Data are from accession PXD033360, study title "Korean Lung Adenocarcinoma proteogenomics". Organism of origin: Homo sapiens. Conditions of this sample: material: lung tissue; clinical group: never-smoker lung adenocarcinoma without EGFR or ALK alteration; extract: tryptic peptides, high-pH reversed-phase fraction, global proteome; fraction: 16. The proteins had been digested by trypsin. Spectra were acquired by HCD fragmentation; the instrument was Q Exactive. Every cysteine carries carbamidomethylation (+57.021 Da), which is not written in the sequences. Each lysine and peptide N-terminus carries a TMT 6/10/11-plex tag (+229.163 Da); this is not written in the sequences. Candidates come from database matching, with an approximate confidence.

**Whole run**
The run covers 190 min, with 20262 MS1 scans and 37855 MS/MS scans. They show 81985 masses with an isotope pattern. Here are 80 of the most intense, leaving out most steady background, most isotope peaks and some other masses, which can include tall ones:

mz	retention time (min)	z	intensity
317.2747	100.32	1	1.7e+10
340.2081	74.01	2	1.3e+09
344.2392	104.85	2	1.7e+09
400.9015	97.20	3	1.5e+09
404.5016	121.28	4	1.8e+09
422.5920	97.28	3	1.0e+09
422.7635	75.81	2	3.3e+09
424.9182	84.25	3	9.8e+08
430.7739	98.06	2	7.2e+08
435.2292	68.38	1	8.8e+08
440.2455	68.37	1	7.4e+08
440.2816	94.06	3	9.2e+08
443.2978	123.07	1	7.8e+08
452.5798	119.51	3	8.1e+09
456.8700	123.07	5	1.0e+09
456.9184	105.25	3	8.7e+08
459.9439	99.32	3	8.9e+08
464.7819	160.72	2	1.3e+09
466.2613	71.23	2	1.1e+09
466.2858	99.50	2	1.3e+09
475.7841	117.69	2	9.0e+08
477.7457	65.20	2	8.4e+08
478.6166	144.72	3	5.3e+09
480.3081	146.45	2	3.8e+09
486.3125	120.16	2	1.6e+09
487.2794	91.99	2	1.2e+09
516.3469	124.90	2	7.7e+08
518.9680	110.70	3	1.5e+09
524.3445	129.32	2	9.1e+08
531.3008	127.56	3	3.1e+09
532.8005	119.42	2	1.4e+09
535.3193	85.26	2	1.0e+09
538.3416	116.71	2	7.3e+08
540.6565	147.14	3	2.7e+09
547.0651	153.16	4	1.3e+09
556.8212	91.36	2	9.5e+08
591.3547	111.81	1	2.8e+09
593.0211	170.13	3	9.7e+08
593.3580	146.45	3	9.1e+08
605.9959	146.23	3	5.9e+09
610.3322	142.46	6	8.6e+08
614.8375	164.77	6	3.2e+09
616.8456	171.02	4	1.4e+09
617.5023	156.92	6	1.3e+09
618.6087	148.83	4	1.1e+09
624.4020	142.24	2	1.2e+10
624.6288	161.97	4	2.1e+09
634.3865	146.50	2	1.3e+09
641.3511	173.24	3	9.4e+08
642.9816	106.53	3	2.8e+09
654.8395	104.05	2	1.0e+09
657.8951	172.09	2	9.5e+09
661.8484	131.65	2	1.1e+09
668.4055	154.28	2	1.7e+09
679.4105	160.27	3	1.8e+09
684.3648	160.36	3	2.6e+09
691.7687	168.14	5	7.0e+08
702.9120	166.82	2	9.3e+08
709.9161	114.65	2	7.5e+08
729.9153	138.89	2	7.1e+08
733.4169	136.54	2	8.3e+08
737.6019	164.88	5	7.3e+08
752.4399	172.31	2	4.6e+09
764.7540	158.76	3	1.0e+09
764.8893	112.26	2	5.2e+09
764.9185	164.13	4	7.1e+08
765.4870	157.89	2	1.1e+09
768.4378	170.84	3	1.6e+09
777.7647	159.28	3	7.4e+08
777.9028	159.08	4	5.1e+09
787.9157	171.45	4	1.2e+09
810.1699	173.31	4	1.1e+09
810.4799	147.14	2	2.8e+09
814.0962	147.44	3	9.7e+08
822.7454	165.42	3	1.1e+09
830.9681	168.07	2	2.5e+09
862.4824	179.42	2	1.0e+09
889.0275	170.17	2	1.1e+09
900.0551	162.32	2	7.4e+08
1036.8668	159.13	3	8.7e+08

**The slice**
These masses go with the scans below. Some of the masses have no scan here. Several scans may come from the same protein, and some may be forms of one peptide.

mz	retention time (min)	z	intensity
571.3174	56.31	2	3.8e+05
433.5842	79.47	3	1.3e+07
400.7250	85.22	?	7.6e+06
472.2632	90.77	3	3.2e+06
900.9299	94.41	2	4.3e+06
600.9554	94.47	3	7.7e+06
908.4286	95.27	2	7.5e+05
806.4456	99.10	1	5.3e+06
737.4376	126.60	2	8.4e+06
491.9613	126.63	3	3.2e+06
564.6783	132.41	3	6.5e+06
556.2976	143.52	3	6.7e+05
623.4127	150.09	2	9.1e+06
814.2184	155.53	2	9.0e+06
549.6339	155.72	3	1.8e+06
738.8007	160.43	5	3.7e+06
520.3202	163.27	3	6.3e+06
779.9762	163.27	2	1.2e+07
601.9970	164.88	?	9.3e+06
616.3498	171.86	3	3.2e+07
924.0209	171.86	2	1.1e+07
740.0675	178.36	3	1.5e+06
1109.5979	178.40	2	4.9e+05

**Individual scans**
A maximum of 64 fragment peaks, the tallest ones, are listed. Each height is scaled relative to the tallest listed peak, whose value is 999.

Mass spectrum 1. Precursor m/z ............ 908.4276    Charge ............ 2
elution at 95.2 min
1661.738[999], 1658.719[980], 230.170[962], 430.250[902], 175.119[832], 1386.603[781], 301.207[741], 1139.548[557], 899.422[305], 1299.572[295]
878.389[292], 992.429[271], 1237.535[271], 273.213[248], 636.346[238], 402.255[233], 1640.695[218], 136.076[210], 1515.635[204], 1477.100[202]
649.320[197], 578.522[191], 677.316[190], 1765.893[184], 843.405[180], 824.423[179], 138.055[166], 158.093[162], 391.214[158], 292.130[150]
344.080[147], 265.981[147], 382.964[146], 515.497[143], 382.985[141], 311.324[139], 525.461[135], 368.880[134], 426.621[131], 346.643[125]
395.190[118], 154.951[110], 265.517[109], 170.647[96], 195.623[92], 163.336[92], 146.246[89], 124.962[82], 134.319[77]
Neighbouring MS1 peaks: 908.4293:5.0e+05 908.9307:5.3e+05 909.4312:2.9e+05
Assignments: [(175.12, "y1 +R"), (636.35, "y5"), (824.42, "y7 +ST"), (1139.55, "y11"), (1299.57, "y12 +C"), (1386.60, "y13 +S"), (1515.64, "y14 +E"), (301.21, "b1 +A"), (430.25, "b2 +E"), (677.32, "b4 +SC"), (878.39, "b7 +GSG"), (992.43, "b8 +N"), (1237.54, "b11 +STG"), (158.09, "y1-NH3"), (273.21, "a1"), (402.26, "a2"), (649.32, "a4"), (899.42, "p-H2O²⁺"), (292.13, "internal YQ"), (136.08, "imm(Y)"), (230.17, "tag ion")]
ID: AESCGSGNSTGYQIR [firm, 99%]
Source protein: ATP-dependent DNA/RNA helicase DHX36 (DHX36, Q9H2U1)

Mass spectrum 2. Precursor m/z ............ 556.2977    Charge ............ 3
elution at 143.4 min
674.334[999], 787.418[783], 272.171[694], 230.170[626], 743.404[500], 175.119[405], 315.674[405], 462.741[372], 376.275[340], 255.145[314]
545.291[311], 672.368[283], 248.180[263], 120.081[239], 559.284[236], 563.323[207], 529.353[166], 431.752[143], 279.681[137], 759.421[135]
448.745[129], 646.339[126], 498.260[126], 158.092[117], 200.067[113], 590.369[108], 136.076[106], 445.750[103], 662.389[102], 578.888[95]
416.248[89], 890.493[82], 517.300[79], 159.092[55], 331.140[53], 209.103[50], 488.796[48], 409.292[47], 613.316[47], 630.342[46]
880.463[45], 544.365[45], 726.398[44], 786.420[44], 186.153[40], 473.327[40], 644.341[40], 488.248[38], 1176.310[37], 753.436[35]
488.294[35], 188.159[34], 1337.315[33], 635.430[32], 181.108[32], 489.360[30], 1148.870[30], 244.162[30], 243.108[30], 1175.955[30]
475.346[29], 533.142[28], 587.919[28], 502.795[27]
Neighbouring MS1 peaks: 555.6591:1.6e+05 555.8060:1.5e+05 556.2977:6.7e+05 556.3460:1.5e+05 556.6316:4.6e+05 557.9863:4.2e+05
Assignments: [(175.12, "y1 +R"), (272.17, "y2 +P"), (488.25, "y4 +SE"), (559.28, "y5 +A"), (672.37, "y6 +L"), (743.40, "y7 +A"), (880.46, "y8 +H"), (416.25, "b1 +W"), (545.29, "b2 +E"), (674.33, "b3 +E"), (787.42, "b4 +L"), (462.74, "b5²⁺ +H"), (498.26, "b6²⁺ +A"), (158.09, "y1-NH3"), (255.15, "y2-NH3"), (517.30, "a2"), (646.34, "a3"), (759.42, "a4"), (181.11, "internal HA-CO"), (209.10, "internal HA"), (159.09, "imm(W)"), (230.17, "tag ion")]
ID: WEELHALASEPR [firm, 99%]
Source protein: von Willebrand factor A domain-containing protein 2 (VWA2, Q5GFL6)

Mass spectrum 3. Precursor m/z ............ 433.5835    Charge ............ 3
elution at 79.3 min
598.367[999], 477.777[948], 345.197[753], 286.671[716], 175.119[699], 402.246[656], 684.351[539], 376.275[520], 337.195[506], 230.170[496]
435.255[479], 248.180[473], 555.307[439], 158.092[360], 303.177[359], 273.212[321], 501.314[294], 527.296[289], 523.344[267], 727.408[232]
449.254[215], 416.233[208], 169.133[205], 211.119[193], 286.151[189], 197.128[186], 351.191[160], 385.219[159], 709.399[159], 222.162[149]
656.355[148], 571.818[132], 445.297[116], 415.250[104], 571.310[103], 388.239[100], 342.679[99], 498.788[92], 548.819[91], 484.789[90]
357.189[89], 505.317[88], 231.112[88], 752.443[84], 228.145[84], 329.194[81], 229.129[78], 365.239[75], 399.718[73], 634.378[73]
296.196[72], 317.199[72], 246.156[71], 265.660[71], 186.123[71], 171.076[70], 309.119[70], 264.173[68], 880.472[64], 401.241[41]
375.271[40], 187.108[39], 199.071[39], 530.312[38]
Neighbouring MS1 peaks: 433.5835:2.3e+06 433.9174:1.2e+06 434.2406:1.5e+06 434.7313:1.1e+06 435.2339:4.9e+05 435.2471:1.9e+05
Assignments: [(175.12, "y1 +R"), (246.16, "y2 +A"), (303.18, "y3 +G"), (402.25, "y4 +V"), (501.31, "y5 +V"), (598.37, "y6 +P"), (727.41, "y7 +E"), (477.78, "y9²⁺ +AR"), (345.20, "b1 +D"), (416.23, "b2 +A"), (286.67, "b3²⁺ +R"), (351.19, "b4²⁺ +E"), (399.72, "b5²⁺ +P"), (449.25, "b6²⁺ +V"), (498.79, "b7²⁺ +V"), (527.30, "b8²⁺ +G"), (158.09, "y1-NH3"), (228.15, "y2-H2O"), (229.13, "y2-NH3"), (286.15, "y3-NH3"), (385.22, "y4-NH3"), (709.40, "y7-H2O"), (555.31, "b3-NH3"), (684.35, "b4-NH3"), (342.68, "b4-NH3²⁺"), (880.47, "b6-NH3"), (317.20, "a1"), (388.24, "a2"), (169.13, "internal PV-CO"), (197.13, "internal PV"), (296.20, "internal PVV"), (357.19, "internal ARE"), (230.17, "tag ion")]
ID: DAREPVVGAR [firm, 99%]
Source protein: Chitinase domain-containing protein 1 (CHID1, Q9BWS9)

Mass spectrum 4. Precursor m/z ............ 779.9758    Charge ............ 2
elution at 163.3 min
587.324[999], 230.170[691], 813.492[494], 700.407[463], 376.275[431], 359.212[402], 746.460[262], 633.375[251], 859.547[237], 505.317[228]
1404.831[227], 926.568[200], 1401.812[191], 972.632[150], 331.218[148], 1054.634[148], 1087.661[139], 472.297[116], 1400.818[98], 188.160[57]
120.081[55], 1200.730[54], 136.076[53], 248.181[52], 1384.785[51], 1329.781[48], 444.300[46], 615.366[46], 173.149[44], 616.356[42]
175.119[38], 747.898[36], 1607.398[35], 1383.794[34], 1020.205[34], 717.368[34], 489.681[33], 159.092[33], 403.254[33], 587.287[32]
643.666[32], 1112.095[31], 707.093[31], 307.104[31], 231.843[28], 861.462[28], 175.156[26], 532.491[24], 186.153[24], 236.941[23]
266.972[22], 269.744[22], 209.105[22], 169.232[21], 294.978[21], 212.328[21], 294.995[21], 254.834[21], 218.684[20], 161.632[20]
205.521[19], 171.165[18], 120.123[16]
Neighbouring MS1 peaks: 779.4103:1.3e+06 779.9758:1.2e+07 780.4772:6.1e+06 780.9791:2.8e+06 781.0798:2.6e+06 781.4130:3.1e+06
Assignments: [(376.28, "y1 +K"), (505.32, "y2 +E"), (633.38, "y3 +Q"), (746.46, "y4 +L"), (859.55, "y5 +L"), (972.63, "y6 +I"), (1087.66, "y7 +D"), (1200.73, "y8 +L"), (359.21, "b1 +E"), (472.30, "b2 +L"), (587.32, "b3 +D"), (700.41, "b4 +I"), (813.49, "b5 +L"), (926.57, "b6 +L"), (1054.63, "b7 +Q"), (615.37, "y3-H2O"), (616.36, "y3-NH3"), (331.22, "a1"), (444.30, "a2"), (230.17, "tag ion")]
ID: ELDILLQEK [firm, 99%]
Source protein: ATP-dependent DNA/RNA helicase DHX36 (DHX36, Q9H2U1)

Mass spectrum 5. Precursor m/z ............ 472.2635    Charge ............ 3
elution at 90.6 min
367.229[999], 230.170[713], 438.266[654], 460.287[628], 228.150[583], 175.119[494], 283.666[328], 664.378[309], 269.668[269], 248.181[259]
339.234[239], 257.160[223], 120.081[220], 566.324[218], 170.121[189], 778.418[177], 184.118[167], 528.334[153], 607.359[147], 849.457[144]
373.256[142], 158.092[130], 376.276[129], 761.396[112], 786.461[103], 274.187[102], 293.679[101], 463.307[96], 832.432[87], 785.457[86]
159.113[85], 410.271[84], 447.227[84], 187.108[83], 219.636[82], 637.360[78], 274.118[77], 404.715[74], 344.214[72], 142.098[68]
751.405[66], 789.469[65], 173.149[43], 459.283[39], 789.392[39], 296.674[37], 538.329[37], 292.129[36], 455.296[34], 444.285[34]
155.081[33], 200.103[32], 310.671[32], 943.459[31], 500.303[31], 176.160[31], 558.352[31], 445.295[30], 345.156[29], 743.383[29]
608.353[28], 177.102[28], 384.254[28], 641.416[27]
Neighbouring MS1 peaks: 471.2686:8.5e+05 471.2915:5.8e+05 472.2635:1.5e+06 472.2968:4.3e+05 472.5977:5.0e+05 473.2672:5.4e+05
Assignments: [(175.12, "y1 +R"), (274.19, "y2 +V"), (373.26, "y3 +V"), (460.29, "y4 +S"), (607.36, "y5 +F"), (664.38, "y6 +G"), (778.42, "y7 +N"), (849.46, "y8 +A"), (367.23, "b1 +H"), (184.12, "b1²⁺"), (438.27, "b2 +A"), (219.64, "b2²⁺"), (566.32, "b3 +Q"), (283.67, "b3²⁺"), (637.36, "b4 +A"), (751.41, "b5 +N"), (404.72, "b6²⁺ +G"), (158.09, "y1-NH3"), (257.16, "y2-NH3"), (761.40, "y7-NH3"), (832.43, "y8-NH3"), (310.67, "b4-NH3²⁺"), (339.23, "a1"), (410.27, "a2"), (538.33, "a3"), (159.11, "internal SV-CO"), (187.11, "internal SV"), (200.10, "internal AQ"), (274.12, "internal GFS-H2O"), (292.13, "internal GFS"), (120.08, "imm(F)"), (230.17, "tag ion")]
ID: HAQANGFSVVR [firm, 99%]
Source protein: Methionine aminopeptidase 1 (METAP1, P53582)

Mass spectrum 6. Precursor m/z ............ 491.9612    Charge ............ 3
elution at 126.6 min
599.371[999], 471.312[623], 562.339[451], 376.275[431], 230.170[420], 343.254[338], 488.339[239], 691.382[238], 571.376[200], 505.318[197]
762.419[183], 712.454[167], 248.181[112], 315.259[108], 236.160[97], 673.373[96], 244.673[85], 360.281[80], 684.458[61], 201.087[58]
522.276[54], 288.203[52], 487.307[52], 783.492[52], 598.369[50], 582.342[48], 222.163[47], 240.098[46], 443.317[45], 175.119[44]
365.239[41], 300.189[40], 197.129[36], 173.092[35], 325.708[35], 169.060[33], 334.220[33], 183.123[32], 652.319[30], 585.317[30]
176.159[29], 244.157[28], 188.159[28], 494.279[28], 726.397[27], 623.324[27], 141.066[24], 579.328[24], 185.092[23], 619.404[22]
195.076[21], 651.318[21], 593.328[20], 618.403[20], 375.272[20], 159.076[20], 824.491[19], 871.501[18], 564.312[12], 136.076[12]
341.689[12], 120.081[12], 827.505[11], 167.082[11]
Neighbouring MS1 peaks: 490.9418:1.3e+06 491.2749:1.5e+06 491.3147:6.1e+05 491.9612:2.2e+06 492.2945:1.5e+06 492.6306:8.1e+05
Assignments: [(376.28, "y1 +K"), (505.32, "y2 +E"), (562.34, "y3 +G"), (691.38, "y4 +E"), (762.42, "y5 +A"), (343.25, "b1 +I"), (471.31, "b2 +Q"), (599.37, "b3 +Q"), (712.45, "b4 +I"), (783.49, "b5 +A"), (487.31, "y2-H2O"), (244.16, "y2-H2O²⁺"), (673.37, "y4-H2O"), (582.34, "b3-NH3"), (315.26, "a1"), (443.32, "a2"), (571.38, "a3"), (684.46, "a4"), (173.09, "internal AE-CO"), (201.09, "internal AE"), (230.17, "tag ion")]
ID: IQQIAEGEK [firm, 99%]
Source protein: Flotillin-2 (FLOT2, Q14254)

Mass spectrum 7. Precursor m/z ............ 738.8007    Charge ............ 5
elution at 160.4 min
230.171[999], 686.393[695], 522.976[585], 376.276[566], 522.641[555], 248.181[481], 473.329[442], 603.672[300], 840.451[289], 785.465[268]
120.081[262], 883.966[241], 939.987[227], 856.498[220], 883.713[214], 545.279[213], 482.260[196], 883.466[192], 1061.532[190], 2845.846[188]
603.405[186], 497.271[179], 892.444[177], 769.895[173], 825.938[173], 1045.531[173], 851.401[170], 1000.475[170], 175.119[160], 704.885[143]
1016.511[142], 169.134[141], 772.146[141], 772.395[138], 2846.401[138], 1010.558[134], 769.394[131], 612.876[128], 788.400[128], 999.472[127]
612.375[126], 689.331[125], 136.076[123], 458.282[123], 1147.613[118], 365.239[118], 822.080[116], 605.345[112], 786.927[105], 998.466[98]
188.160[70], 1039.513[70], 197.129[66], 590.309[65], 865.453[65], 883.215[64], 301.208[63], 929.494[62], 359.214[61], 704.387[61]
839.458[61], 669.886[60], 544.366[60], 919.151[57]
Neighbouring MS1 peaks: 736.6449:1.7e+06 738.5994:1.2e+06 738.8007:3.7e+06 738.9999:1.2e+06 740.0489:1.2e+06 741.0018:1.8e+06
Assignments: [(175.12, "y1 +R"), (590.31, "y5"), (840.45, "y7 +HL"), (1010.56, "y9 +AV"), (1147.61, "y10 +H"), (545.28, "y14³⁺"), (359.21, "b1 +E"), (458.28, "b2 +V"), (686.39, "b4 +LD"), (785.47, "b5 +V"), (856.50, "b6 +A"), (497.27, "y9-NH3²⁺"), (230.17, "tag ion")]
ID: EVLDVAAGM(+15.99)IKPGVTTEEIDHAVHLACIAR [good, 90%]
Source protein: Methionine aminopeptidase 1 (METAP1, P53582)

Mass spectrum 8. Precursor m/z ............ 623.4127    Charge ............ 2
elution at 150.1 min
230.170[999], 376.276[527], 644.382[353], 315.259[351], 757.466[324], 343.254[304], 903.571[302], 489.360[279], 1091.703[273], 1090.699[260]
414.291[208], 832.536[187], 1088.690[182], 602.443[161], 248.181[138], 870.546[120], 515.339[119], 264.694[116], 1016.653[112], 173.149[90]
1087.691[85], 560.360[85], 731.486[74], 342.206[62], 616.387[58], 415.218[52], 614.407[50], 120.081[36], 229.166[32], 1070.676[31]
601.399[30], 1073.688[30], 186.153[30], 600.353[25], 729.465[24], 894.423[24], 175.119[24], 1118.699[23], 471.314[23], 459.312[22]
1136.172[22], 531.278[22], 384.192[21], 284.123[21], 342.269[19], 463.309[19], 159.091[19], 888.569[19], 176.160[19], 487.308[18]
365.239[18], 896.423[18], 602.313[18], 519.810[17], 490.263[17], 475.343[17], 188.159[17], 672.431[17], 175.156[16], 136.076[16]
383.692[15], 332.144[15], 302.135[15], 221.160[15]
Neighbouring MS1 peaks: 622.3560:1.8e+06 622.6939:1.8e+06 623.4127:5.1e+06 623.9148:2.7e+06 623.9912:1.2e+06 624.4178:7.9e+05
Assignments: [(376.28, "y1 +K"), (489.36, "y2 +L"), (602.44, "y3 +L"), (731.49, "y4 +E"), (832.54, "y5 +T"), (903.57, "y6 +A"), (343.25, "b1 +I"), (414.29, "b2 +A"), (515.34, "b3 +T"), (644.38, "b4 +E"), (757.47, "b5 +L"), (870.55, "b6 +L"), (315.26, "a1"), (616.39, "a4"), (614.41, "p-H2O²⁺"), (284.12, "internal ATE-H2O"), (302.14, "internal ATE"), (415.22, "internal ATEL"), (230.17, "tag ion")]
ID: IATELLK [firm, 99%]
Source protein: Peroxidasin homolog (PXDN, Q92626)

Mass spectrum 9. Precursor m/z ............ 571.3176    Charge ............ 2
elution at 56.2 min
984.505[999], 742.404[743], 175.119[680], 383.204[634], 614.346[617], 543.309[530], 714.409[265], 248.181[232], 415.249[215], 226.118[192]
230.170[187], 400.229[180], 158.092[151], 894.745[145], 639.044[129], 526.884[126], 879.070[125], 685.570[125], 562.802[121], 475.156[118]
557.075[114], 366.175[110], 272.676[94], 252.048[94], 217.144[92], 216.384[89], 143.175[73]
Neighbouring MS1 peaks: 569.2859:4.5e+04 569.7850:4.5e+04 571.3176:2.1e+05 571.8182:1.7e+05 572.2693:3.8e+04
Assignments: [(175.12, "y1 +R"), (400.23, "y3 +PQ"), (415.25, "b2 +GQ"), (543.31, "b3 +Q"), (614.35, "b4 +A"), (742.40, "b5 +Q"), (158.09, "y1-NH3"), (383.20, "y3-NH3"), (714.41, "a5"), (562.80, "p-NH3²⁺"), (226.12, "internal QP"), (230.17, "tag ion")]
ID: GQQAQPQR [fair, 70%]; alternatively anything else [speculative, 30%]
Source protein: Pleckstrin homology domain-containing family A member 7 (PLEKHA7, Q6IQ23), if the peptide is right

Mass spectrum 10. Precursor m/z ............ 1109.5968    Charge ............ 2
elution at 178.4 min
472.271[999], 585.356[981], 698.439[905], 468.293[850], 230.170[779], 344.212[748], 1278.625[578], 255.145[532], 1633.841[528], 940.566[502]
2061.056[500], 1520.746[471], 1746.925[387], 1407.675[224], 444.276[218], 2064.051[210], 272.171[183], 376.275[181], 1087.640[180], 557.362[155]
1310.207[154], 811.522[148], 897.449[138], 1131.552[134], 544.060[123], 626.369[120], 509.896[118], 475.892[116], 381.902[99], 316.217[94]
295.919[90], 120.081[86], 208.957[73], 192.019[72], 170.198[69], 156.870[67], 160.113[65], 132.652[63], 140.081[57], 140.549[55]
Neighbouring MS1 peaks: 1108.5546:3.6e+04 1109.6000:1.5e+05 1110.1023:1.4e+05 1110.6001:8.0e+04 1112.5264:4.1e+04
Assignments: [(272.17, "y2 +PR"), (468.29, "y4 +PV"), (897.45, "y7 +WNE"), (1131.55, "y9 +SF"), (1278.63, "y10 +F"), (1407.68, "y11 +E"), (1520.75, "y12 +L"), (1633.84, "y13 +L"), (1746.93, "y14 +L"), (344.21, "b1 +N"), (472.27, "b2 +Q"), (585.36, "b3 +L"), (698.44, "b4 +L"), (811.52, "b5 +L"), (940.57, "b6 +E"), (1087.64, "b7 +F"), (255.15, "y2-NH3"), (316.22, "a1"), (444.28, "a2"), (557.36, "a3"), (120.08, "imm(F)"), (230.17, "tag ion")]
ID: NQLLLEFSFWNEPVPR [firm, 99%]
Source protein: Protein NipSnap homolog 2 (NIPSNAP2, O75323)

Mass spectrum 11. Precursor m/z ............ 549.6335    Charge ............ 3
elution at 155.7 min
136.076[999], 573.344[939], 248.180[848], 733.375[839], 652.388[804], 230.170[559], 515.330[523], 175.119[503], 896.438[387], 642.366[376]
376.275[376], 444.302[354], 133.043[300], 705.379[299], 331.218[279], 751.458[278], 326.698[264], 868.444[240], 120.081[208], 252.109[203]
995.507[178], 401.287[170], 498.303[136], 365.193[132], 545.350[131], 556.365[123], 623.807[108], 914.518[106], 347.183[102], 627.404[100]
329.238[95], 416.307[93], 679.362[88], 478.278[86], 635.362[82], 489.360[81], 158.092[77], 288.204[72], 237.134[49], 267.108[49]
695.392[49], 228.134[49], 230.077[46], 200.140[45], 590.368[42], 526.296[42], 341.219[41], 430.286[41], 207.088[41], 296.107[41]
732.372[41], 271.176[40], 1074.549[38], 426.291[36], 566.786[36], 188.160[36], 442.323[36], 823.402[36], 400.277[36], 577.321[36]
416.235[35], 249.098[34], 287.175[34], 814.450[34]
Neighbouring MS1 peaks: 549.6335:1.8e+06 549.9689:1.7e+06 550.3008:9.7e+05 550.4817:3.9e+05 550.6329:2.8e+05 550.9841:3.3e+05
Assignments: [(175.12, "y1 +R"), (288.20, "y2 +L"), (401.29, "y3 +L"), (515.33, "y4 +N"), (652.39, "y5 +H"), (326.70, "y5²⁺"), (751.46, "y6 +V"), (914.52, "y7 +Y"), (1074.55, "y8 +C"), (331.22, "b1 +T"), (444.30, "b2 +L"), (573.34, "b3 +E"), (733.38, "b4 +C"), (896.44, "b5 +Y"), (995.51, "b6 +V"), (566.79, "b7²⁺ +H"), (623.81, "b8²⁺ +N"), (158.09, "y1-NH3"), (271.18, "y2-NH3"), (498.30, "y4-NH3"), (635.36, "y5-NH3"), (426.29, "b2-H2O"), (416.31, "a2"), (545.35, "a3"), (705.38, "a4"), (868.44, "a5"), (200.14, "internal NL-CO"), (228.13, "internal NL"), (237.13, "internal VH"), (252.11, "internal HN"), (341.22, "internal NLL"), (365.19, "internal HNL"), (478.28, "internal HNLL"), (133.04, "imm(C(cam))"), (136.08, "imm(Y)"), (230.17, "tag ion")]
ID: TLECYVHNLLR [tentative, 50%]; alternatively TIECYVHNLLR [tentative, 50%]
The sequence fits with Ile and with Leu.
Source protein: Putative RRN3-like protein RRN3P2 (RRN3P2, A6NIE6) (or a close relative)

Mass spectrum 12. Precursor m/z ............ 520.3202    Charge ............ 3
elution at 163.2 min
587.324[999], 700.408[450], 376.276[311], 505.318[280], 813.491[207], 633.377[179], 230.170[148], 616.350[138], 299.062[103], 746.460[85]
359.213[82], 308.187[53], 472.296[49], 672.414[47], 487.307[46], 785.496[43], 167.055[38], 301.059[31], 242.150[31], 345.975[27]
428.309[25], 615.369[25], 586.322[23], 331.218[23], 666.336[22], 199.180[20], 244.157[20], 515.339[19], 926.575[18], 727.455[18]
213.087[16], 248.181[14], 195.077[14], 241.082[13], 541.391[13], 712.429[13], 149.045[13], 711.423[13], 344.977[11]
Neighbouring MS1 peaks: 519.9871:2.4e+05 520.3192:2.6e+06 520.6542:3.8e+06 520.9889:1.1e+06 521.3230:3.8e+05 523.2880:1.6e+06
Same neutral mass as scan 4, in a different charge state and at about the same time. The peaks in common include scan 4's b3, b4, b5, b6, y1, y2, y3 and y4.
Assignments: [(376.28, "y1 +K"), (505.32, "y2 +E"), (633.38, "y3 +Q"), (746.46, "y4 +L"), (359.21, "b1 +E"), (472.30, "b2 +L"), (587.32, "b3 +D"), (700.41, "b4 +I"), (813.49, "b5 +L"), (926.58, "b6 +L"), (487.31, "y2-H2O"), (244.16, "y2-H2O²⁺"), (615.37, "y3-H2O"), (616.35, "y3-NH3"), (308.19, "y3-H2O²⁺"), (331.22, "a1"), (672.41, "a4"), (785.50, "a5"), (242.15, "internal LQ"), (230.17, "tag ion")]
ID: ELDILLQEK [firm, 99%]
Source protein: ATP-dependent DNA/RNA helicase DHX36 (DHX36, Q9H2U1)

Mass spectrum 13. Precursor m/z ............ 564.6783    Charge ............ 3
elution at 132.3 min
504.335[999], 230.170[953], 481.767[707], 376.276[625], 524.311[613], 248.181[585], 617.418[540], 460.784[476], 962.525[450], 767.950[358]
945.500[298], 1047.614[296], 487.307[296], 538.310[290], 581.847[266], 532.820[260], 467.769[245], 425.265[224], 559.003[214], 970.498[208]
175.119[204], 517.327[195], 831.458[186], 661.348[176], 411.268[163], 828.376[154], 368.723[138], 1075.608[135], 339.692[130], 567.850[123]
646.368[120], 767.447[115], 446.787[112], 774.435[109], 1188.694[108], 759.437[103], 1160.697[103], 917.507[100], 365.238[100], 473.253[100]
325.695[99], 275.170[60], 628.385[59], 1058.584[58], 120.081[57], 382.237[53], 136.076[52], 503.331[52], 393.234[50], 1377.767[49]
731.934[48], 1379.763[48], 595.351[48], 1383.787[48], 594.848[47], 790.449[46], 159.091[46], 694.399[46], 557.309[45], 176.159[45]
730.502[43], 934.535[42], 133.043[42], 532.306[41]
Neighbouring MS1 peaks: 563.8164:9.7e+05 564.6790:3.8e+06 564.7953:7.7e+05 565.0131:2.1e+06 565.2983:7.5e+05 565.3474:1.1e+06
Assignments: [(376.28, "y1 +K"), (504.34, "y2 +Q"), (617.42, "y3 +I"), (730.50, "y4 +I"), (393.23, "b1 +Y"), (275.17, "b2²⁺ +R"), (339.69, "b3²⁺ +E"), (962.53, "b6 +LGN"), (481.77, "b6²⁺"), (1075.61, "b7 +I"), (538.31, "b7²⁺"), (1188.69, "b8 +I"), (594.85, "b8²⁺"), (487.31, "y2-NH3"), (532.31, "b2-NH3"), (661.35, "b3-NH3"), (774.44, "b4-NH3"), (831.46, "b5-NH3"), (945.50, "b6-NH3"), (473.25, "b6-NH3²⁺"), (1058.58, "b7-NH3"), (365.24, "a1"), (934.54, "a6"), (1047.61, "a7"), (1160.70, "a8"), (559.00, "p-NH3³⁺"), (136.08, "imm(Y)"), (230.17, "tag ion"), (595.35, "b8²⁺ 13C")]
ID: YRELGNIIQK [firm, 99%]
Source protein: Methionine aminopeptidase 1 (METAP1, P53582)

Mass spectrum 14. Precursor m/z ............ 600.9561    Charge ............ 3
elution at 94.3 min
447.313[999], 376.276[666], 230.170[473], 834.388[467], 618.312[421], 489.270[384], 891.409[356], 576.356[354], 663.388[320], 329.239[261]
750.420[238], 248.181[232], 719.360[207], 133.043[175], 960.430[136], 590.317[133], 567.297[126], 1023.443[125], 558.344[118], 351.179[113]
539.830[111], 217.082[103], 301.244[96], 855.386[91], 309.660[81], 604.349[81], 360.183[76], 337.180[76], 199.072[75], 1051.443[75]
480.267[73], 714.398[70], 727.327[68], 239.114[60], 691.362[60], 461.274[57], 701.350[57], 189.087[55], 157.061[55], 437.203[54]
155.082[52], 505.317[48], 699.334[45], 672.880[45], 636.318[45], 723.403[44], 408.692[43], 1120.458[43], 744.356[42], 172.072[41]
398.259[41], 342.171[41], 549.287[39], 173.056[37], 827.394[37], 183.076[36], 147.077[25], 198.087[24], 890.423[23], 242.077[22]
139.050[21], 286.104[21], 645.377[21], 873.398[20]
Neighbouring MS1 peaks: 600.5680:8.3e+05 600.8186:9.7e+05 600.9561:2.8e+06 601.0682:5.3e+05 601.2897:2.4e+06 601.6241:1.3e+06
Assignments: [(376.28, "y1 +K"), (447.31, "y2 +A"), (576.36, "y3 +E"), (663.39, "y4 +S"), (750.42, "y5 +S"), (329.24, "b1 +V"), (489.27, "b2 +C"), (618.31, "b3 +E"), (719.36, "b4 +T"), (834.39, "b5 +D"), (891.41, "b6 +G"), (1051.44, "b7 +C"), (558.34, "y3-H2O"), (645.38, "y4-H2O"), (701.35, "b4-H2O"), (873.40, "b6-H2O"), (1120.46, "b8-H2O"), (301.24, "a1"), (461.27, "a2"), (590.32, "a3"), (691.36, "a4"), (1023.44, "a7"), (173.06, "internal DG"), (189.09, "internal TD-CO"), (199.07, "internal TD-H2O"), (217.08, "internal TD"), (133.04, "imm(C(cam))"), (230.17, "tag ion")]
ID: VCETDGCSSEAK [firm, 99%]
Source protein: Methionine aminopeptidase 1 (METAP1, P53582)

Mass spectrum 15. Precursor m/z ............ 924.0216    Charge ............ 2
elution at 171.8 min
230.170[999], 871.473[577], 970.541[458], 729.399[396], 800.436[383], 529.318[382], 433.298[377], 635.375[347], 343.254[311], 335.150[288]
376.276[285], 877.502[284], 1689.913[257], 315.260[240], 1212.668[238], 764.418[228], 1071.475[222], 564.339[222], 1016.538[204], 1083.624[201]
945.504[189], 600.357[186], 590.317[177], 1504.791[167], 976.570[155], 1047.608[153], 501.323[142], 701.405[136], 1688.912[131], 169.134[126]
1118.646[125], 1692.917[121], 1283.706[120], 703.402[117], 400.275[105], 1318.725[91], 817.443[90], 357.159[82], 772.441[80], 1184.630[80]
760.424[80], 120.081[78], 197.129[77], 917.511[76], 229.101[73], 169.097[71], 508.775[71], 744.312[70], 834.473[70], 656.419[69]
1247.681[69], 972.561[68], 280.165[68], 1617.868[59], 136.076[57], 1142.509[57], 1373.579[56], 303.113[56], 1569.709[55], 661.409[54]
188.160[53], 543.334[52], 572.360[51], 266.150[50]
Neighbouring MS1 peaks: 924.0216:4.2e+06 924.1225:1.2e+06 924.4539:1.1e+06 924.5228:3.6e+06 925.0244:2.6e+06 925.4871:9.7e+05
Assignments: [(376.28, "y1 +K"), (433.30, "y2 +G"), (564.34, "y3 +M"), (635.38, "y4 +A"), (764.42, "y5 +E"), (877.50, "y6 +I"), (976.57, "y7 +V"), (1047.61, "y8 +A"), (1118.65, "y9 +A"), (1247.68, "y10 +E"), (1318.73, "y11 +A"), (1504.79, "y13 +GE"), (343.25, "b1 +I"), (400.28, "b2 +G"), (529.32, "b3 +E"), (600.36, "b4 +A"), (729.40, "b5 +E"), (800.44, "b6 +A"), (871.47, "b7 +A"), (970.54, "b8 +V"), (1083.62, "b9 +I"), (1212.67, "b10 +E"), (1283.71, "b11 +A"), (315.26, "a1"), (501.32, "a3"), (572.36, "a4"), (701.41, "a5"), (772.44, "a6"), (230.17, "tag ion")]
ID: IGEAEAAVIEAMGK [firm, 99%]
Source protein: Flotillin-2 (FLOT2, Q14254)

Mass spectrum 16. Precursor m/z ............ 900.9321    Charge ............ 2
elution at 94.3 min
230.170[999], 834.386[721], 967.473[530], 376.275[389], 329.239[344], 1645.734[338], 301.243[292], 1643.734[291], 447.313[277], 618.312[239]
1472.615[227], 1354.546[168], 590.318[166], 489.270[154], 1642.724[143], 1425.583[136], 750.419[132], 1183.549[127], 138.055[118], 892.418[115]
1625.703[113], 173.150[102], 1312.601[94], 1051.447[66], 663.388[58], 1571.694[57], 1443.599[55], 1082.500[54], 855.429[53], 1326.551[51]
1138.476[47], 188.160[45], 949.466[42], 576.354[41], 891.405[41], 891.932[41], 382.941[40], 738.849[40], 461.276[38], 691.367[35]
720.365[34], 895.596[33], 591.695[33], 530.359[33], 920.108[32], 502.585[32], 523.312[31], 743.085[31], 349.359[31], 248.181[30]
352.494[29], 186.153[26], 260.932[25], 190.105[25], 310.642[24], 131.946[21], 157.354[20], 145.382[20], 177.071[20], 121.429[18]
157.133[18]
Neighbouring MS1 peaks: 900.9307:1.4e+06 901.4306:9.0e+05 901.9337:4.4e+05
Same neutral mass as scan 14, in a different charge state and at about the same time. The peaks in common include that scan's b5, b6, b7, y1, y2, y3, y4 and y5.
Assignments: [(376.28, "y1 +K"), (447.31, "y2 +A"), (576.35, "y3 +E"), (663.39, "y4 +S"), (750.42, "y5 +S"), (967.47, "y7 +GC"), (1082.50, "y8 +D"), (1183.55, "y9 +T"), (1312.60, "y10 +E"), (1472.62, "y11 +C"), (329.24, "b1 +V"), (489.27, "b2 +C"), (618.31, "b3 +E"), (834.39, "b5 +TD"), (891.41, "b6 +G"), (1051.45, "b7 +C"), (1138.48, "b8 +S"), (1354.55, "b10 +SE"), (1425.58, "b11 +A"), (949.47, "y7-H2O"), (301.24, "a1"), (461.28, "a2"), (590.32, "a3"), (1326.55, "a10"), (891.93, "p-H2O²⁺"), (892.42, "p-NH3²⁺"), (230.17, "tag ion")]
ID: VCETDGCSSEAK [firm, 99%]
Source protein: Methionine aminopeptidase 1 (METAP1, P53582)

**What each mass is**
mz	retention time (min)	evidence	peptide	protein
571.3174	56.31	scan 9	GQQAQPQR (uncertain)	PLEKHA7, if the peptide is right
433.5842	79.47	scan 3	DAREPVVGAR	CHID1
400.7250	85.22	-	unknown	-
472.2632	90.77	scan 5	HAQANGFSVVR	METAP1
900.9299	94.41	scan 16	VCETDGCSSEAK	METAP1
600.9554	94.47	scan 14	VCETDGCSSEAK	METAP1
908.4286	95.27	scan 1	AESCGSGNSTGYQIR	DHX36
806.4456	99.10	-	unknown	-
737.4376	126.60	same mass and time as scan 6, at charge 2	IQQIAEGEK	FLOT2
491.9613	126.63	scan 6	IQQIAEGEK	FLOT2
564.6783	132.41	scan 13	YRELGNIIQK	METAP1
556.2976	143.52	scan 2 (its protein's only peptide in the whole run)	WEELHALASEPR	VWA2 (rests on one peptide)
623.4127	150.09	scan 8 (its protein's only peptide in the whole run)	IATELLK	PXDN (rests on one peptide)
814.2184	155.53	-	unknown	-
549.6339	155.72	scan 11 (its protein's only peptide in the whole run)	TLECYVHNLLR (I or L uncertain)	RRN3P2 (or a close relative) (rests on one peptide)
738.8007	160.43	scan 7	EVLDVAAGM(+15.99)IKPGVTTEEIDHAVHLACIAR	METAP1
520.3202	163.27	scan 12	ELDILLQEK	DHX36
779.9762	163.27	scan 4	ELDILLQEK	DHX36
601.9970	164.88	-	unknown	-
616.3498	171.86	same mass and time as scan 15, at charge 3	IGEAEAAVIEAMGK	FLOT2
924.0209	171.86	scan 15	IGEAEAAVIEAMGK	FLOT2
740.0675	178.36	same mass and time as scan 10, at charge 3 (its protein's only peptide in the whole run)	NQLLLEFSFWNEPVPR	NIPSNAP2 (rests on one peptide)
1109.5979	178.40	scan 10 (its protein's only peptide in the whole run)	NQLLLEFSFWNEPVPR	NIPSNAP2 (rests on one peptide)

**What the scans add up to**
- Scans 1, 4 and 12: 2 peptides of ATP-dependent DNA/RNA helicase DHX36 (DHX36, Q9H2U1). These scans cover residues 281-295 and 952-960 of its 1008 residues.
- Scans 5, 7, 13, 14 and 16: 4 peptides of Methionine aminopeptidase 1 (METAP1, P53582). These scans cover residues 8-19, 148-177 and 269-289 of its 386 residues.
- Scans 6 and 15: 2 peptides of Flotillin-2 (FLOT2, Q14254). These scans cover residues 297-305 and 322-335 of its 428 residues.